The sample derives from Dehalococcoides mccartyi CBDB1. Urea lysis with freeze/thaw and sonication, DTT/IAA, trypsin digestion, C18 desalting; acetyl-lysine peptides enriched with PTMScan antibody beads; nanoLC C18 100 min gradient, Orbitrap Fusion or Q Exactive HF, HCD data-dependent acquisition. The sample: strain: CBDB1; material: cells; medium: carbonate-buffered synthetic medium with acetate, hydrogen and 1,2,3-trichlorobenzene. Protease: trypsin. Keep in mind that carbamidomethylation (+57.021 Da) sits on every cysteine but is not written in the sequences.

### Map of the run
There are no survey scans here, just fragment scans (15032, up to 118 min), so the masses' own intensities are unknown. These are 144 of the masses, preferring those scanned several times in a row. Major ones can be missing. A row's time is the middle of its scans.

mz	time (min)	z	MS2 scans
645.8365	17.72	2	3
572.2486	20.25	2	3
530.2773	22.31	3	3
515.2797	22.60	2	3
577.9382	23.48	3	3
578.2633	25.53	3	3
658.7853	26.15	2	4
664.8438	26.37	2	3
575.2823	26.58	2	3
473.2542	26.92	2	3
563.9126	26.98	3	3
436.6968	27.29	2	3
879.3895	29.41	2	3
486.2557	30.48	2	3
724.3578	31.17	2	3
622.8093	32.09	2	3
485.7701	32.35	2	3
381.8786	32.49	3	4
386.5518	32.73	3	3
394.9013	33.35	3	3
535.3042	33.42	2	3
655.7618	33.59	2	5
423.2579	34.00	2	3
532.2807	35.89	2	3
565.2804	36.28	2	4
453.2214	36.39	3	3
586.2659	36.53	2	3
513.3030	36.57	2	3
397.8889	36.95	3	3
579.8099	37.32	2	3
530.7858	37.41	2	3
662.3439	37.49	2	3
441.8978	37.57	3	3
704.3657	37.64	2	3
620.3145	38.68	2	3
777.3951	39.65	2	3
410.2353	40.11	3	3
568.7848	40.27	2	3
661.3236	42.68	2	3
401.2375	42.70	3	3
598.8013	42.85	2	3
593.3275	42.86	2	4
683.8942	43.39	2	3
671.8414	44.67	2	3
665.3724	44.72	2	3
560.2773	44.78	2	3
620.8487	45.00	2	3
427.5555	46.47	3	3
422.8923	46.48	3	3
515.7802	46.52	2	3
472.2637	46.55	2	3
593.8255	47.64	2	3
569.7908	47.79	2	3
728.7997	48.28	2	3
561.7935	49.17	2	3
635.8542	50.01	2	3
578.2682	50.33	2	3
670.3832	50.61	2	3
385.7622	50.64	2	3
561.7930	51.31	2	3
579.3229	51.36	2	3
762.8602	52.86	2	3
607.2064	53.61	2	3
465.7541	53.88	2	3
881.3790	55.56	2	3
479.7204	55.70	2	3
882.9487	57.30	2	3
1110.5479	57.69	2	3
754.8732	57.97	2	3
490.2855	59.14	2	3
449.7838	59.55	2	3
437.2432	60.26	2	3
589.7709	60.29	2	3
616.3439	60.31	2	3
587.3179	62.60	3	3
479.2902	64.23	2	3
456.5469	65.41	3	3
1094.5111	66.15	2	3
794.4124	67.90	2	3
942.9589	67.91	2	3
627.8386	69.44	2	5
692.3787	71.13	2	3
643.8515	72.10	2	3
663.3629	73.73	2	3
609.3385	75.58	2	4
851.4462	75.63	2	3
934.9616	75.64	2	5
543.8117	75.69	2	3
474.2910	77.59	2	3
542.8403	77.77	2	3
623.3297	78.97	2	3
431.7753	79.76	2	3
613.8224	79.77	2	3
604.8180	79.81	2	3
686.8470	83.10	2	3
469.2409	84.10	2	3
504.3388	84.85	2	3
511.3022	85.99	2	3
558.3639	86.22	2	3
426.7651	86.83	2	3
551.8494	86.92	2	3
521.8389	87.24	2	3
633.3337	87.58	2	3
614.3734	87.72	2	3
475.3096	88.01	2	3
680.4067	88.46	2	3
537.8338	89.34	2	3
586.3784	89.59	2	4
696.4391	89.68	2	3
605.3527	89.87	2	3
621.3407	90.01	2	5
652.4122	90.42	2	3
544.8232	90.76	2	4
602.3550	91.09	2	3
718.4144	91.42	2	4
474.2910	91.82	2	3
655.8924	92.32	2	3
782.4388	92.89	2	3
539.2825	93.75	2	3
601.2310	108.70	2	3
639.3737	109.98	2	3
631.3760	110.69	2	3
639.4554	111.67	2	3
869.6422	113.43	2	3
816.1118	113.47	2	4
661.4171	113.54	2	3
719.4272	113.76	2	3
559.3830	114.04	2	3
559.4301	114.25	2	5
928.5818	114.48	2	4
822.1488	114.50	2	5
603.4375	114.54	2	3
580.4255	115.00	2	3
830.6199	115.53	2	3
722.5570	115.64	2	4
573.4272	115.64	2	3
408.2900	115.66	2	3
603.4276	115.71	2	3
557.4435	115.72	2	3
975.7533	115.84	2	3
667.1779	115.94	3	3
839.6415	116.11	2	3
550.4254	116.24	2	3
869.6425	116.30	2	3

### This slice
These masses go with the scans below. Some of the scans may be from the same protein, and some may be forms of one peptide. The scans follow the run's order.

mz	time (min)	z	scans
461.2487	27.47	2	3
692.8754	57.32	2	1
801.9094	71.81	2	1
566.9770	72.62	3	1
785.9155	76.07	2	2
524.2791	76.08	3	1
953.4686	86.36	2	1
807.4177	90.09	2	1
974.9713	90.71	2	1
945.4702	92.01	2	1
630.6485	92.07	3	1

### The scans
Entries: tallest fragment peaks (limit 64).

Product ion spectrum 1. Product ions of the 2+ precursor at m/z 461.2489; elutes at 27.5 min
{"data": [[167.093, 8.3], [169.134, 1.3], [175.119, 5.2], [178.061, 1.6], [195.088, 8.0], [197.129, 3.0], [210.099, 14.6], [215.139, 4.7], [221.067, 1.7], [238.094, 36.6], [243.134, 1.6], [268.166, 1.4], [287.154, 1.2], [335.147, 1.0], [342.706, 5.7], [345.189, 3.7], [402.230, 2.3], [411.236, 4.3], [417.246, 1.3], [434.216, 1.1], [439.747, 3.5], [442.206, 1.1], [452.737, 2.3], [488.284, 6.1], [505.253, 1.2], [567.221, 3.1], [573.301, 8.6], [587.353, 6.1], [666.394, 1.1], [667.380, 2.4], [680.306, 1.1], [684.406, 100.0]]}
What each peak is:
| m/z | ion |
|---|---|
| 175.119 | y1 |
| 417.246 | y3 |
| 488.284 | y4 |
| 587.353 | y5 |
| 684.406 | y6 |
| 342.706 | y6(2+) |
| 411.236 | y7(2+) |
| 238.094 | b2 |
| 335.147 | b3 |
| 434.216 | b4 |
| 505.253 | b5 |
| 666.394 | y6-H2O |
| 667.380 | y6-NH3 |
| 402.230 | y7-H2O(2+) |
| 210.099 | a2 |
| 452.737 | precursor-NH3(2+) |
| 169.134 | internal PV-CO |
| 197.129 | internal PV |
| 215.139 | internal LE-CO |
| 243.134 | internal LE |
| 268.166 | internal PVA |
Assignment: (carb)-GHPVALER
Est. probability: 80%
Protein: Chaperonin GroEL (groEL, Q3ZYW8), if the peptide is right

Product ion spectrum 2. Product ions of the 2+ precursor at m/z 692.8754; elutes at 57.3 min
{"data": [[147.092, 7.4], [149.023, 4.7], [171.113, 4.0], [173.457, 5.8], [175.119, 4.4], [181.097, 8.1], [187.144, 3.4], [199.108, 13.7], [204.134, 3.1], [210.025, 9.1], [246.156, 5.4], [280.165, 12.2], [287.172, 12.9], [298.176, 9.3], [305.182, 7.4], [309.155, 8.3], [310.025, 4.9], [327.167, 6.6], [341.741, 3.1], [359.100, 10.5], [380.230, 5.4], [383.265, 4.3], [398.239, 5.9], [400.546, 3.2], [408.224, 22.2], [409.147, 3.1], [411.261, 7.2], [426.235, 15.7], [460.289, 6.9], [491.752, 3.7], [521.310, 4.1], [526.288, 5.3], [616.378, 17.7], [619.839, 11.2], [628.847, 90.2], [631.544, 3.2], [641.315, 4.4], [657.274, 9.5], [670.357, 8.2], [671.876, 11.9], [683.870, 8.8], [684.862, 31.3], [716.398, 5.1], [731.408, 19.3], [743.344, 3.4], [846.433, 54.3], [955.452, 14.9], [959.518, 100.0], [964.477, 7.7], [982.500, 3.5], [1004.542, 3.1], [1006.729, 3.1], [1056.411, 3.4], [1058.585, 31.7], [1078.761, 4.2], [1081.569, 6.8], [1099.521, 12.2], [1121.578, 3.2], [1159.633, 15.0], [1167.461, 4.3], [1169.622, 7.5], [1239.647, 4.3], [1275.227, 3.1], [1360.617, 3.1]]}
What each peak is:
| m/z | ion |
|---|---|
| 175.119 | y1 |
| 246.156 | y2 |
| 460.289 | y4 |
| 616.378 | y6 |
| 731.408 | y7 |
| 846.433 | y8 |
| 959.518 | y9 |
| 1058.585 | y10 |
| 1159.633 | y11 |
| 628.847 | y12(2+) |
| 327.167 | b4 |
| 426.235 | b5 |
| 619.839 | y12-H2O(2+) |
| 309.155 | b4-H2O |
| 408.224 | b5-H2O |
| 521.310 | b6-H2O |
| 1121.578 | b12-H2O |
| 398.239 | a5 |
| 683.870 | precursor-H2O(2+) |
| 171.113 | internal PT-CO |
| 181.097 | internal PT-H2O |
| 199.108 | internal PT |
| 280.165 | internal PTV-H2O |
| 298.176 | internal PTV |
| 411.261 | internal PTVI |
| 526.288 | internal PTVID |
| 641.315 | internal PTVIDD |
Assignment: GAPTVIDDGVTIAR
Est. probability: 99%
Protein: Chaperonin GroEL (groEL, Q3ZYW8)

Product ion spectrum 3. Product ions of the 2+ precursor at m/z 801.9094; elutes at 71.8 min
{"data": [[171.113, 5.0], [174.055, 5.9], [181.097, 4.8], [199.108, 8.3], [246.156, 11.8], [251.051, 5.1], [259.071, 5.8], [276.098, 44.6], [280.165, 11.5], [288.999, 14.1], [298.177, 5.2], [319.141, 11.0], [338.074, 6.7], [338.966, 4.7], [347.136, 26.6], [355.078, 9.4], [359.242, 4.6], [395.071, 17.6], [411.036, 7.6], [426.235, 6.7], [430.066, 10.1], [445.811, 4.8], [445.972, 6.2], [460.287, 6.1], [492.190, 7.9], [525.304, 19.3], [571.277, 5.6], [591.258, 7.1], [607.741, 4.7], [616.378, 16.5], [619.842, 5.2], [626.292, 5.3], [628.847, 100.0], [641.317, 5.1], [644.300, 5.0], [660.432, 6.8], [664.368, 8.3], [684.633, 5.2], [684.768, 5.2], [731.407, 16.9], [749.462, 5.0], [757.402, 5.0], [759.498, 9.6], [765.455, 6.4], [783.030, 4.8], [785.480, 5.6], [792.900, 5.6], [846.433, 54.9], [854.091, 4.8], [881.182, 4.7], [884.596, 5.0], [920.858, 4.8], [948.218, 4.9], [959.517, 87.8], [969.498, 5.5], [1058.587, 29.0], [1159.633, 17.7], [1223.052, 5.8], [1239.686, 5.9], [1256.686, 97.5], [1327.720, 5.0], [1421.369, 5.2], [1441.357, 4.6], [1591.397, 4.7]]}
Against scan 2, this peptide measures about 218.07 Da heavier. Recurring here: scan 2's y4, y6, y7, y8, y9, y10, y11 and y12(2+). Shifted by that mass: scan 2's b5 to 644.300 (b6 here).
What each peak is:
| m/z | ion |
|---|---|
| 246.156 | y2 |
| 359.242 | y3 |
| 460.287 | y4 |
| 616.378 | y6 |
| 731.407 | y7 |
| 846.433 | y8 |
| 959.517 | y9 |
| 1058.587 | y10 |
| 1159.633 | y11 |
| 1256.686 | y12 |
| 628.847 | y12(2+) |
| 1327.720 | y13 |
| 664.368 | y13(2+) |
| 276.098 | b2 |
| 347.136 | b3 |
| 644.300 | b6 |
| 619.842 | y12-H2O(2+) |
| 626.292 | b6-H2O |
| 319.141 | a3 |
| 792.900 | precursor-H2O(2+) |
| 171.113 | internal PT-CO |
| 181.097 | internal PT-H2O |
| 199.108 | internal PT |
| 280.165 | internal PTV-H2O |
| 298.177 | internal PTV |
| 641.317 | internal PTVIDD |
Assignment: W(diox)GAPTVIDDGVTIAR
Est. probability: 90%
Protein: Chaperonin GroEL (groEL, Q3ZYW8)

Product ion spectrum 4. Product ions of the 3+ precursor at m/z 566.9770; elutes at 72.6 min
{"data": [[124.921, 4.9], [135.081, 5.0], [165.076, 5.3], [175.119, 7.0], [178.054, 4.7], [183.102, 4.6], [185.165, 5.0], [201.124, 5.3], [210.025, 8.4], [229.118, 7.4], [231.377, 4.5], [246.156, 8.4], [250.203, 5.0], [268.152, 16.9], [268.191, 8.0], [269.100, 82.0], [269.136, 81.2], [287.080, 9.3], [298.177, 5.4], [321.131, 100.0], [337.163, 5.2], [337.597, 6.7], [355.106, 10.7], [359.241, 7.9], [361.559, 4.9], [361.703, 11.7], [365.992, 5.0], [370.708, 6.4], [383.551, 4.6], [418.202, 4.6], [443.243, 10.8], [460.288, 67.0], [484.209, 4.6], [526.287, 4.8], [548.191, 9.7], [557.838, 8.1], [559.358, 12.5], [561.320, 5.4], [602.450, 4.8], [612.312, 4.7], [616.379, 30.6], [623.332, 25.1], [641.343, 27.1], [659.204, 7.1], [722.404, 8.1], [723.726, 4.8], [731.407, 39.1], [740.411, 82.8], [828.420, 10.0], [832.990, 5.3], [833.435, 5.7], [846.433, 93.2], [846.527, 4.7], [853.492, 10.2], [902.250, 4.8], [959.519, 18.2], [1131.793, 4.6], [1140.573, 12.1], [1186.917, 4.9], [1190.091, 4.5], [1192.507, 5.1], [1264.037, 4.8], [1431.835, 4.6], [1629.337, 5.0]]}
Relative to scan 2, this peptide measures about 314.17 Da heavier. Recurring here: scan 2's y1, y2, y4, y6, y7, y8 and y9. Moved by the same mass: scan 2's b4 to 641.343 (b6 here), b5 to 740.411 (b7 here).
What each peak is:
| m/z | ion |
|---|---|
| 175.119 | y1 |
| 246.156 | y2 |
| 359.241 | y3 |
| 460.288 | y4 |
| 559.358 | y5 |
| 616.379 | y6 |
| 731.407 | y7 |
| 846.433 | y8 |
| 959.519 | y9 |
| 443.243 | b4 |
| 641.343 | b6 |
| 740.411 | b7 |
| 370.708 | b7(2+) |
| 853.492 | b8 |
| 1140.573 | b11 |
| 828.420 | y8-H2O |
| 623.332 | b6-H2O |
| 722.404 | b7-H2O |
| 361.703 | b7-H2O(2+) |
| 201.124 | internal TV |
| 229.118 | internal ID |
| 298.177 | internal PTV |
| 526.287 | internal PTVID |
Assignment: KWGAPTVIDDGVTIAR
Est. probability: 99%
Protein: Chaperonin GroEL (groEL, Q3ZYW8)

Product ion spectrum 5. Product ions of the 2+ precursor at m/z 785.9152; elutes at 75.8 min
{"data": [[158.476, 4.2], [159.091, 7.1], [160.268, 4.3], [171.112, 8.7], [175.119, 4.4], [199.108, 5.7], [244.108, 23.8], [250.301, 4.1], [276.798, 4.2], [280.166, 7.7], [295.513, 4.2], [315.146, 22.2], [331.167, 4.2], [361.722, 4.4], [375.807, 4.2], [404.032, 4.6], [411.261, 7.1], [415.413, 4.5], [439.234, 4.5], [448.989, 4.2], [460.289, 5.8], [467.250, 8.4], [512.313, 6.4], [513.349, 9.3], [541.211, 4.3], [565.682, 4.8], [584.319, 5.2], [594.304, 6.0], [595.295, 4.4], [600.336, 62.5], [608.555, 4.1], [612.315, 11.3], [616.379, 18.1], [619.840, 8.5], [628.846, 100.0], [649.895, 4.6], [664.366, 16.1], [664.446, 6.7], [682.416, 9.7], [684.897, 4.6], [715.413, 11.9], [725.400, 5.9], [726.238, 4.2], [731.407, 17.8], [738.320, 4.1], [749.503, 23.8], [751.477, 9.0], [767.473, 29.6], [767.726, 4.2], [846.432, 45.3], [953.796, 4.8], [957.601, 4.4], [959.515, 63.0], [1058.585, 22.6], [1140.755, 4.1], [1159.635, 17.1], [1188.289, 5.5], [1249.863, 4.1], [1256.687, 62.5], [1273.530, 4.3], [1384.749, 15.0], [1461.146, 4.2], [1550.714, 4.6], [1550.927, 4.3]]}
Against scan 3, this peptide measures about 31.99 Da lighter. The peaks in common include scan 3's y7, y8, y9, y10, y11, y12, y12(2+) and y13(2+). Shifted by that mass: scan 3's b2 to 244.108, b3 to 315.146, b6 to 612.315.
What each peak is:
| m/z | ion |
|---|---|
| 175.119 | y1 |
| 460.289 | y4 |
| 616.379 | y6 |
| 731.407 | y7 |
| 846.432 | y8 |
| 959.515 | y9 |
| 1058.585 | y10 |
| 1159.635 | y11 |
| 1256.687 | y12 |
| 628.846 | y12(2+) |
| 664.366 | y13(2+) |
| 1384.749 | y14 |
| 244.108 | b2 |
| 315.146 | b3 |
| 612.315 | b6 |
| 725.400 | b7 |
| 619.840 | y12-H2O(2+) |
| 594.304 | b6-H2O |
| 584.319 | a6 |
| 171.112 | internal PT-CO |
| 199.108 | internal PT |
| 411.261 | internal PTVI |
| 159.091 | imm W |
Assignment: WGAPTVIDDGVTIAR
Est. probability: 99%
Protein: Chaperonin GroEL (groEL, Q3ZYW8)

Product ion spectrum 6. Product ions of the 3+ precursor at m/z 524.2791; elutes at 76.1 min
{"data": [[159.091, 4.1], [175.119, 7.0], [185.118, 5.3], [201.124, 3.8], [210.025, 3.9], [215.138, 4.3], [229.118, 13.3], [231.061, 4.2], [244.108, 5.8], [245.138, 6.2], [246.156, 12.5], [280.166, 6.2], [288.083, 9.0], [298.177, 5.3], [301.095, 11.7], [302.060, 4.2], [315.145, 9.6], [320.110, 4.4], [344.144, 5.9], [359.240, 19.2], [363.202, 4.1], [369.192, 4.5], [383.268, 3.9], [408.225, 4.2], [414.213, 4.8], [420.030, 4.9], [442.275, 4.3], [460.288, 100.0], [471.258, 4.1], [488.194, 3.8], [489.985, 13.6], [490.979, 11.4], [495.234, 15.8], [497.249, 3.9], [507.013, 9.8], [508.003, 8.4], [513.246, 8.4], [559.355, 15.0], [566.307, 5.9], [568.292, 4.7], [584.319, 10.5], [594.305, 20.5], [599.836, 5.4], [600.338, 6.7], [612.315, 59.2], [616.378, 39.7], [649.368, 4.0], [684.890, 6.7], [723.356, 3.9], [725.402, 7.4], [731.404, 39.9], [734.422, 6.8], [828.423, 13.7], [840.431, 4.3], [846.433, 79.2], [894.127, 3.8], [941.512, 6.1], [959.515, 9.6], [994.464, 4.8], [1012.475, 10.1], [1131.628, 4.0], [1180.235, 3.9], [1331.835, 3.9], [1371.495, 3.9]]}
Same neutral mass as scan 5, in a different charge state and at about the same time. The peaks in common include that scan's b6, b7, y1, y4, y6, y7, y8 and y9.
What each peak is:
| m/z | ion |
|---|---|
| 175.119 | y1 |
| 246.156 | y2 |
| 359.240 | y3 |
| 460.288 | y4 |
| 559.355 | y5 |
| 616.378 | y6 |
| 731.404 | y7 |
| 846.433 | y8 |
| 959.515 | y9 |
| 244.108 | b2 |
| 315.145 | b3 |
| 513.246 | b5 |
| 612.315 | b6 |
| 725.402 | b7 |
| 840.431 | b8 |
| 1012.475 | b10 |
| 442.275 | y4-H2O |
| 828.423 | y8-H2O |
| 941.512 | y9-H2O |
| 471.258 | y9-H2O(2+) |
| 495.234 | b5-H2O |
| 594.305 | b6-H2O |
| 994.464 | b10-H2O |
| 584.319 | a6 |
| 201.124 | internal TV |
| 215.138 | internal TI |
| 229.118 | internal ID |
| 231.061 | internal DD |
| 280.166 | internal PTV-H2O |
| 288.083 | internal DDG |
| 298.177 | internal PTV |
| 344.144 | internal IDD |
| 159.091 | imm W |
Assignment: WGAPTVIDDGVTIAR
Est. probability: 98%
Protein: Chaperonin GroEL (groEL, Q3ZYW8)

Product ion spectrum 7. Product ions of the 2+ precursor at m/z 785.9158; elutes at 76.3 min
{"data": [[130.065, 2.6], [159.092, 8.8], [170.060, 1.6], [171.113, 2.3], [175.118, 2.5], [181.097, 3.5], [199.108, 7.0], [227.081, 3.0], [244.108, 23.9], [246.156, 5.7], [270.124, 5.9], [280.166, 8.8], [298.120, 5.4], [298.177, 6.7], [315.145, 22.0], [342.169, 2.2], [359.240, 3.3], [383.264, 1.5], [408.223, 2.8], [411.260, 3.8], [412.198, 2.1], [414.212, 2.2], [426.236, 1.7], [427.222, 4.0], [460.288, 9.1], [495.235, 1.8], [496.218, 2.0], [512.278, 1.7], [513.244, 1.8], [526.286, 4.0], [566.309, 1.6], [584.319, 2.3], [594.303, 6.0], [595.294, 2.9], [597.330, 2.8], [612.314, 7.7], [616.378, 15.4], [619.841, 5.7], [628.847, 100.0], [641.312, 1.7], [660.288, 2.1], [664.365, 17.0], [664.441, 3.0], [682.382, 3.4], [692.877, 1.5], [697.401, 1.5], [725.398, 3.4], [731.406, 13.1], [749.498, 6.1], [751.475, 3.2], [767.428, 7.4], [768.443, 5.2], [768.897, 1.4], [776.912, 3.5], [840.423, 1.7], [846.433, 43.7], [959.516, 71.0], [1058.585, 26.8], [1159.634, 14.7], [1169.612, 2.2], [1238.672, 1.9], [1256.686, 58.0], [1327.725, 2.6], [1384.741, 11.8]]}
Same precursor as scan 5. Recurring here: that scan's y8, y9, y10, y11, y12, y12(2+), y13(2+) and y14.
What each peak is:
| m/z | ion |
|---|---|
| 175.118 | y1 |
| 246.156 | y2 |
| 359.240 | y3 |
| 460.288 | y4 |
| 616.378 | y6 |
| 731.406 | y7 |
| 846.433 | y8 |
| 959.516 | y9 |
| 1058.585 | y10 |
| 1159.634 | y11 |
| 1256.686 | y12 |
| 628.847 | y12(2+) |
| 1327.725 | y13 |
| 664.365 | y13(2+) |
| 1384.741 | y14 |
| 692.877 | y14(2+) |
| 244.108 | b2 |
| 315.145 | b3 |
| 412.198 | b4 |
| 513.244 | b5 |
| 612.314 | b6 |
| 725.398 | b7 |
| 840.423 | b8 |
| 1238.672 | y12-H2O |
| 619.841 | y12-H2O(2+) |
| 495.235 | b5-H2O |
| 594.303 | b6-H2O |
| 584.319 | a6 |
| 697.401 | a7 |
| 776.912 | precursor-H2O(2+) |
| 171.113 | internal PT-CO |
| 181.097 | internal PT-H2O |
| 199.108 | internal PT |
| 280.166 | internal PTV-H2O |
| 298.177 | internal PTV |
| 411.260 | internal PTVI |
| 526.286 | internal PTVID |
| 641.312 | internal PTVIDD |
| 159.092 | imm W |
Assignment: WGAPTVIDDGVTIAR
Est. probability: 99%
Protein: Chaperonin GroEL (groEL, Q3ZYW8)

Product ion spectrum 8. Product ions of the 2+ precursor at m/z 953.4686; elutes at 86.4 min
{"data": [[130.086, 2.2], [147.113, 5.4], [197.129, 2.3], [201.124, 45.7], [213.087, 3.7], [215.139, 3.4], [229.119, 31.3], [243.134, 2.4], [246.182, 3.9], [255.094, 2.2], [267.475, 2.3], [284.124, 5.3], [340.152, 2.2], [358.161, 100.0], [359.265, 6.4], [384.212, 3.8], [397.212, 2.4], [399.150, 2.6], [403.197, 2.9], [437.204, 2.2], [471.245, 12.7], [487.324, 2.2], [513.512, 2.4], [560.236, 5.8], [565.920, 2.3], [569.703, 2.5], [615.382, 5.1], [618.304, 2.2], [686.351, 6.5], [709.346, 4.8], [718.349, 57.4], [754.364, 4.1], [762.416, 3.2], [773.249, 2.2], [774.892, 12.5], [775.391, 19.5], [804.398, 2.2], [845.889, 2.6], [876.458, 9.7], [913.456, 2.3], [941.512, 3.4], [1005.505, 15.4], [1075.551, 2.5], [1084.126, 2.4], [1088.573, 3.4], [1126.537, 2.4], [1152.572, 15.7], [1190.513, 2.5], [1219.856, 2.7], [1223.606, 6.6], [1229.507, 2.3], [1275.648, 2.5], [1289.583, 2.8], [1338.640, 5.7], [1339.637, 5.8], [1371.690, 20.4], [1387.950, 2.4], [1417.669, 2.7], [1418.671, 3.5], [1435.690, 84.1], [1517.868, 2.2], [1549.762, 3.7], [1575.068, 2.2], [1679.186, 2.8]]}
What each peak is:
| m/z | ion |
|---|---|
| 147.113 | y1 |
| 246.182 | y2 |
| 359.265 | y3 |
| 487.324 | y4 |
| 615.382 | y6 |
| 762.416 | y7 |
| 876.458 | y8 |
| 1005.505 | y9 |
| 1152.572 | y10 |
| 1223.606 | y11 |
| 1338.640 | y12 |
| 1435.690 | y13 |
| 718.349 | y13(2+) |
| 774.892 | y14(2+) |
| 229.119 | b2 |
| 358.161 | b3 |
| 471.245 | b4 |
| 754.364 | b7 |
| 130.086 | y1-NH3 |
| 941.512 | y9-CH4SO |
| 1088.573 | y10-CH4SO |
| 1371.690 | y13-CH4SO |
| 1417.669 | y13-H2O |
| 1418.671 | y13-NH3 |
| 686.351 | y13-CH4SO(2+) |
| 709.346 | y13-H2O(2+) |
| 340.152 | b3-H2O |
| 201.124 | a2 |
| 213.087 | internal PD |
| 215.139 | internal IE-CO |
| 243.134 | internal IE |
| 284.124 | internal PDA |
| 397.212 | internal LPDA |
| 560.236 | internal PDAFE |
| 775.391 | y14(2+)+i |
| 1339.637 | y12+i |
Assignment: DIELPDAFENM(ox)GAQLVK
Est. probability: 99%
Protein: Chaperonin GroEL (groEL, Q3ZYW8)

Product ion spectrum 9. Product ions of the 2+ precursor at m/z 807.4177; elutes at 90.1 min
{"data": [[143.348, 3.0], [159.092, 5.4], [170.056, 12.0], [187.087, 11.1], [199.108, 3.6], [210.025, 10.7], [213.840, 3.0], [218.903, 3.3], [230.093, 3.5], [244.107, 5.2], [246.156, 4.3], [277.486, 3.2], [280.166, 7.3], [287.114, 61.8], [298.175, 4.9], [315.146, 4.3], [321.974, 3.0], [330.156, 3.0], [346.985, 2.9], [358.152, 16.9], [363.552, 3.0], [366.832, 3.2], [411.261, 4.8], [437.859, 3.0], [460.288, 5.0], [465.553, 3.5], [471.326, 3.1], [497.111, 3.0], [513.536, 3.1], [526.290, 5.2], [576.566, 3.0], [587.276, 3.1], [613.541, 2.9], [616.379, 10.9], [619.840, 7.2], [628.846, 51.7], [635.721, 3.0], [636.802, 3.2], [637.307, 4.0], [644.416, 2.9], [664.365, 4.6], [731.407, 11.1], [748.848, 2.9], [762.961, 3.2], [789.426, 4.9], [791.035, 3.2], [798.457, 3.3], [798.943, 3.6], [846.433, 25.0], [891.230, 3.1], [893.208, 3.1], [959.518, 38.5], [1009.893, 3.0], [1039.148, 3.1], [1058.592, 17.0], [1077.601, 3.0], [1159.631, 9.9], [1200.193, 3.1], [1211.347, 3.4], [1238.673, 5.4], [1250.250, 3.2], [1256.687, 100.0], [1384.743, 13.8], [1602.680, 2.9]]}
Against scan 7, this peptide measures about 43.00 Da heavier. The peaks in common include scan 7's y8, y9, y10, y11, y12, y12(2+), y13(2+) and y14. Moved by the same mass: scan 7's b2 to 287.114, b3 to 358.152.
What each peak is:
| m/z | ion |
|---|---|
| 246.156 | y2 |
| 460.288 | y4 |
| 616.379 | y6 |
| 731.407 | y7 |
| 846.433 | y8 |
| 959.518 | y9 |
| 1058.592 | y10 |
| 1159.631 | y11 |
| 1256.687 | y12 |
| 628.846 | y12(2+) |
| 664.365 | y13(2+) |
| 1384.743 | y14 |
| 230.093 | b1 |
| 287.114 | b2 |
| 358.152 | b3 |
| 1238.673 | y12-H2O |
| 619.840 | y12-H2O(2+) |
| 637.307 | b6-H2O |
| 330.156 | a3 |
| 199.108 | internal PT |
| 280.166 | internal PTV-H2O |
| 298.175 | internal PTV |
| 411.261 | internal PTVI |
| 526.290 | internal PTVID |
| 159.092 | imm W |
Assignment: (carb)-WGAPTVIDDGVTIAR
Est. probability: 90%
Protein: Chaperonin GroEL (groEL, Q3ZYW8)

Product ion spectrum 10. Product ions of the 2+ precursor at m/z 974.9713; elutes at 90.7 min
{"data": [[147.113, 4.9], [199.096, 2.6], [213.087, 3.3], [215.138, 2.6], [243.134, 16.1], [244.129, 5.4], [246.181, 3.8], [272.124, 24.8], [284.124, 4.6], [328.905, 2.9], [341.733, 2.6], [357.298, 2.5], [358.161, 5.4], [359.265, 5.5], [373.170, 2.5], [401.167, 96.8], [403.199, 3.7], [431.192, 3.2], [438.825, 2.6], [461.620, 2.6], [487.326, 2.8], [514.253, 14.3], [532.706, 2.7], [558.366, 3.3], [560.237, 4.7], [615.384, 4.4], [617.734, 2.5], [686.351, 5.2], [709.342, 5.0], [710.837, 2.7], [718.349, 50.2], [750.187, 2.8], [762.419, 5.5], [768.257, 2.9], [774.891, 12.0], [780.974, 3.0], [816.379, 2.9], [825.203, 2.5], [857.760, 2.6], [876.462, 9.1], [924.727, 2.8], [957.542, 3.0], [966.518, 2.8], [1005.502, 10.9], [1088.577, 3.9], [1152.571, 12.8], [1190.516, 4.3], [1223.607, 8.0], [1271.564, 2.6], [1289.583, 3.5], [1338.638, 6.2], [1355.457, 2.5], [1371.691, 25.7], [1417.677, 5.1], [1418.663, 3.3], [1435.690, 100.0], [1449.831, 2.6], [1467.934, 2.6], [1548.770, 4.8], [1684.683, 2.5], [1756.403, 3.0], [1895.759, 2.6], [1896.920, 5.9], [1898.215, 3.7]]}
Compared with scan 8, the neutral mass is about 43.01 Da heavier. Recurring here: that scan's y8, y9, y10, y11, y12, y13, y13(2+) and y14(2+). Shifted by that mass: that scan's b2 to 272.124, b3 to 401.167, b4 to 514.253.
What each peak is:
| m/z | ion |
|---|---|
| 147.113 | y1 |
| 246.181 | y2 |
| 359.265 | y3 |
| 487.326 | y4 |
| 558.366 | y5 |
| 615.384 | y6 |
| 762.419 | y7 |
| 876.462 | y8 |
| 1005.502 | y9 |
| 1152.571 | y10 |
| 1223.607 | y11 |
| 1338.638 | y12 |
| 1435.690 | y13 |
| 718.349 | y13(2+) |
| 1548.770 | y14 |
| 774.891 | y14(2+) |
| 272.124 | b2 |
| 401.167 | b3 |
| 514.253 | b4 |
| 1088.577 | y10-CH4SO |
| 1371.691 | y13-CH4SO |
| 1417.677 | y13-H2O |
| 1418.663 | y13-NH3 |
| 686.351 | y13-CH4SO(2+) |
| 709.342 | y13-H2O(2+) |
| 244.129 | a2 |
| 373.170 | a3 |
| 213.087 | internal PD |
| 215.138 | internal IE-CO |
| 243.134 | internal IE |
| 284.124 | internal PDA |
| 431.192 | internal PDAF |
| 560.237 | internal PDAFE |
Assignment: (carb)-DIELPDAFENM(ox)GAQLVK
Est. probability: 85%
Protein: Chaperonin GroEL (groEL, Q3ZYW8)

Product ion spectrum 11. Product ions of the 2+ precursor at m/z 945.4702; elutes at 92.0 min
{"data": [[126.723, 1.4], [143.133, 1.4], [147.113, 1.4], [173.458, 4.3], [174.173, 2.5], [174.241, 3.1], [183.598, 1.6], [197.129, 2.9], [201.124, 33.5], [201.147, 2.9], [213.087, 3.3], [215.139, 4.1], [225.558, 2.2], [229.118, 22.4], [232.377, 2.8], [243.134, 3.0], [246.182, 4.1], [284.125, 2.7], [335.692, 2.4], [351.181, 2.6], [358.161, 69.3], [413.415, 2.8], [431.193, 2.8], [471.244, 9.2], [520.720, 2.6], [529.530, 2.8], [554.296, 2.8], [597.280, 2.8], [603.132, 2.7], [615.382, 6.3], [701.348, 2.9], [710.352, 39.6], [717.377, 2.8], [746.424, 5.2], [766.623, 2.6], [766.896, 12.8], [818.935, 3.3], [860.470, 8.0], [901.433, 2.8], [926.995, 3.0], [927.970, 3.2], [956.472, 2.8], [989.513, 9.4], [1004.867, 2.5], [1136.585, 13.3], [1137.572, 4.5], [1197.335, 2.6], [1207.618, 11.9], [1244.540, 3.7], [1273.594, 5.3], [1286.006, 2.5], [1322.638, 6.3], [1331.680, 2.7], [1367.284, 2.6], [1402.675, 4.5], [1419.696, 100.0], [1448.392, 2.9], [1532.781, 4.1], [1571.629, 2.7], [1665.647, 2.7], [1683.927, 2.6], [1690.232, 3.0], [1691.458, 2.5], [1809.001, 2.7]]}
Compared with scan 8, the neutral mass is about 16.00 Da lighter. Recurring here: that scan's b2, b3, b4, y1, y2 and y6. Moved by the same mass: scan 8's y7 to 746.424, y8 to 860.470, y9 to 989.513, y10 to 1136.585, y11 to 1207.618.
What each peak is:
| m/z | ion |
|---|---|
| 147.113 | y1 |
| 246.182 | y2 |
| 615.382 | y6 |
| 746.424 | y7 |
| 860.470 | y8 |
| 989.513 | y9 |
| 1136.585 | y10 |
| 1207.618 | y11 |
| 1322.638 | y12 |
| 1419.696 | y13 |
| 710.352 | y13(2+) |
| 1532.781 | y14 |
| 766.896 | y14(2+) |
| 229.118 | b2 |
| 358.161 | b3 |
| 471.244 | b4 |
| 901.433 | b8 |
| 1402.675 | y13-NH3 |
| 701.348 | y13-H2O(2+) |
| 201.124 | a2 |
| 213.087 | internal PD |
| 215.139 | internal IE-CO |
| 243.134 | internal IE |
| 284.125 | internal PDA |
| 431.193 | internal PDAF |
Assignment: DIELPDAFENMGAQLVK
Est. probability: 99%
Protein: Chaperonin GroEL (groEL, Q3ZYW8)

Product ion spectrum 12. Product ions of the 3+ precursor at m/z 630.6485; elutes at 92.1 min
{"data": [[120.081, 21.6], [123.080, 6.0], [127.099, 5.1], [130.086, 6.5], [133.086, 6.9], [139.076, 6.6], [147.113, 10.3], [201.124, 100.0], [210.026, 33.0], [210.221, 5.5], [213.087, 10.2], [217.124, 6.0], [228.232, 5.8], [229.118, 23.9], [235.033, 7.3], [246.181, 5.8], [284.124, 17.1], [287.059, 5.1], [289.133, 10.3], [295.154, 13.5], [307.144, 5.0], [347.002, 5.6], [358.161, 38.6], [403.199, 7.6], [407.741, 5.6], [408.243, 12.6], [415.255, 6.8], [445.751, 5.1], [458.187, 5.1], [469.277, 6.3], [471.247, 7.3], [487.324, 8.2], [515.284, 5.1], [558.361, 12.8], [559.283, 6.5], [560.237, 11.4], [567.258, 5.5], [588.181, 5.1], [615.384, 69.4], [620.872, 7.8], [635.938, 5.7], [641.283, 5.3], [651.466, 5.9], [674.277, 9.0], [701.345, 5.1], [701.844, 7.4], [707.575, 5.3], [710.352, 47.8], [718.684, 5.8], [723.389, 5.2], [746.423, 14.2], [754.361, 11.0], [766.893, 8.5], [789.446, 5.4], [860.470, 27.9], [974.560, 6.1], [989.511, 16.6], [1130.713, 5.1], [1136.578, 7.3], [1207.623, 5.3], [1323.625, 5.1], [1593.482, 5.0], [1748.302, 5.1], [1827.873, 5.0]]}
Same neutral mass as scan 11, in a different charge state and at about the same time. The peaks in common include scan 11's y6, y7, y8, y9, y10, y11, y13(2+) and y14(2+).
What each peak is:
| m/z | ion |
|---|---|
| 147.113 | y1 |
| 246.181 | y2 |
| 487.324 | y4 |
| 558.361 | y5 |
| 615.384 | y6 |
| 746.423 | y7 |
| 860.470 | y8 |
| 989.511 | y9 |
| 1136.578 | y10 |
| 1207.623 | y11 |
| 710.352 | y13(2+) |
| 766.893 | y14(2+) |
| 229.118 | b2 |
| 358.161 | b3 |
| 471.247 | b4 |
| 754.361 | b7 |
| 130.086 | y1-NH3 |
| 701.345 | y13-H2O(2+) |
| 701.844 | y13-NH3(2+) |
| 201.124 | a2 |
| 213.087 | internal PD |
| 284.124 | internal PDA |
| 560.237 | internal PDAFE |
| 674.277 | internal PDAFEN |
| 120.081 | imm F |
Assignment: DIELPDAFENMGAQLVK
Est. probability: 99%
Protein: Chaperonin GroEL (groEL, Q3ZYW8)

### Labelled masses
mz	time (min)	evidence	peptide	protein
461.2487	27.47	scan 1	(carb)-GHPVALER (uncertain)	groEL, if the peptide is right
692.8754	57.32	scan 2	GAPTVIDDGVTIAR	groEL
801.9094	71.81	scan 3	W(diox)GAPTVIDDGVTIAR	groEL
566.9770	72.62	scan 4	KWGAPTVIDDGVTIAR	groEL
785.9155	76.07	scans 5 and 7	WGAPTVIDDGVTIAR	groEL
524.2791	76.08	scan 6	WGAPTVIDDGVTIAR	groEL
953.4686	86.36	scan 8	DIELPDAFENM(ox)GAQLVK	groEL
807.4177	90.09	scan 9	(carb)-WGAPTVIDDGVTIAR	groEL
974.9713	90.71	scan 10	(carb)-DIELPDAFENM(ox)GAQLVK	groEL
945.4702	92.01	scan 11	DIELPDAFENMGAQLVK	groEL
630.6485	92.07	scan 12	DIELPDAFENMGAQLVK	groEL

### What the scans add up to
- Scans 2, 3, 4, 5, 6, 7, 8, 9, 10, 11 and 12: 4 peptides of Chaperonin GroEL (groEL, Q3ZYW8). These scans cover residues 42-74 of its 537 residues. Scan 1 may belong here too.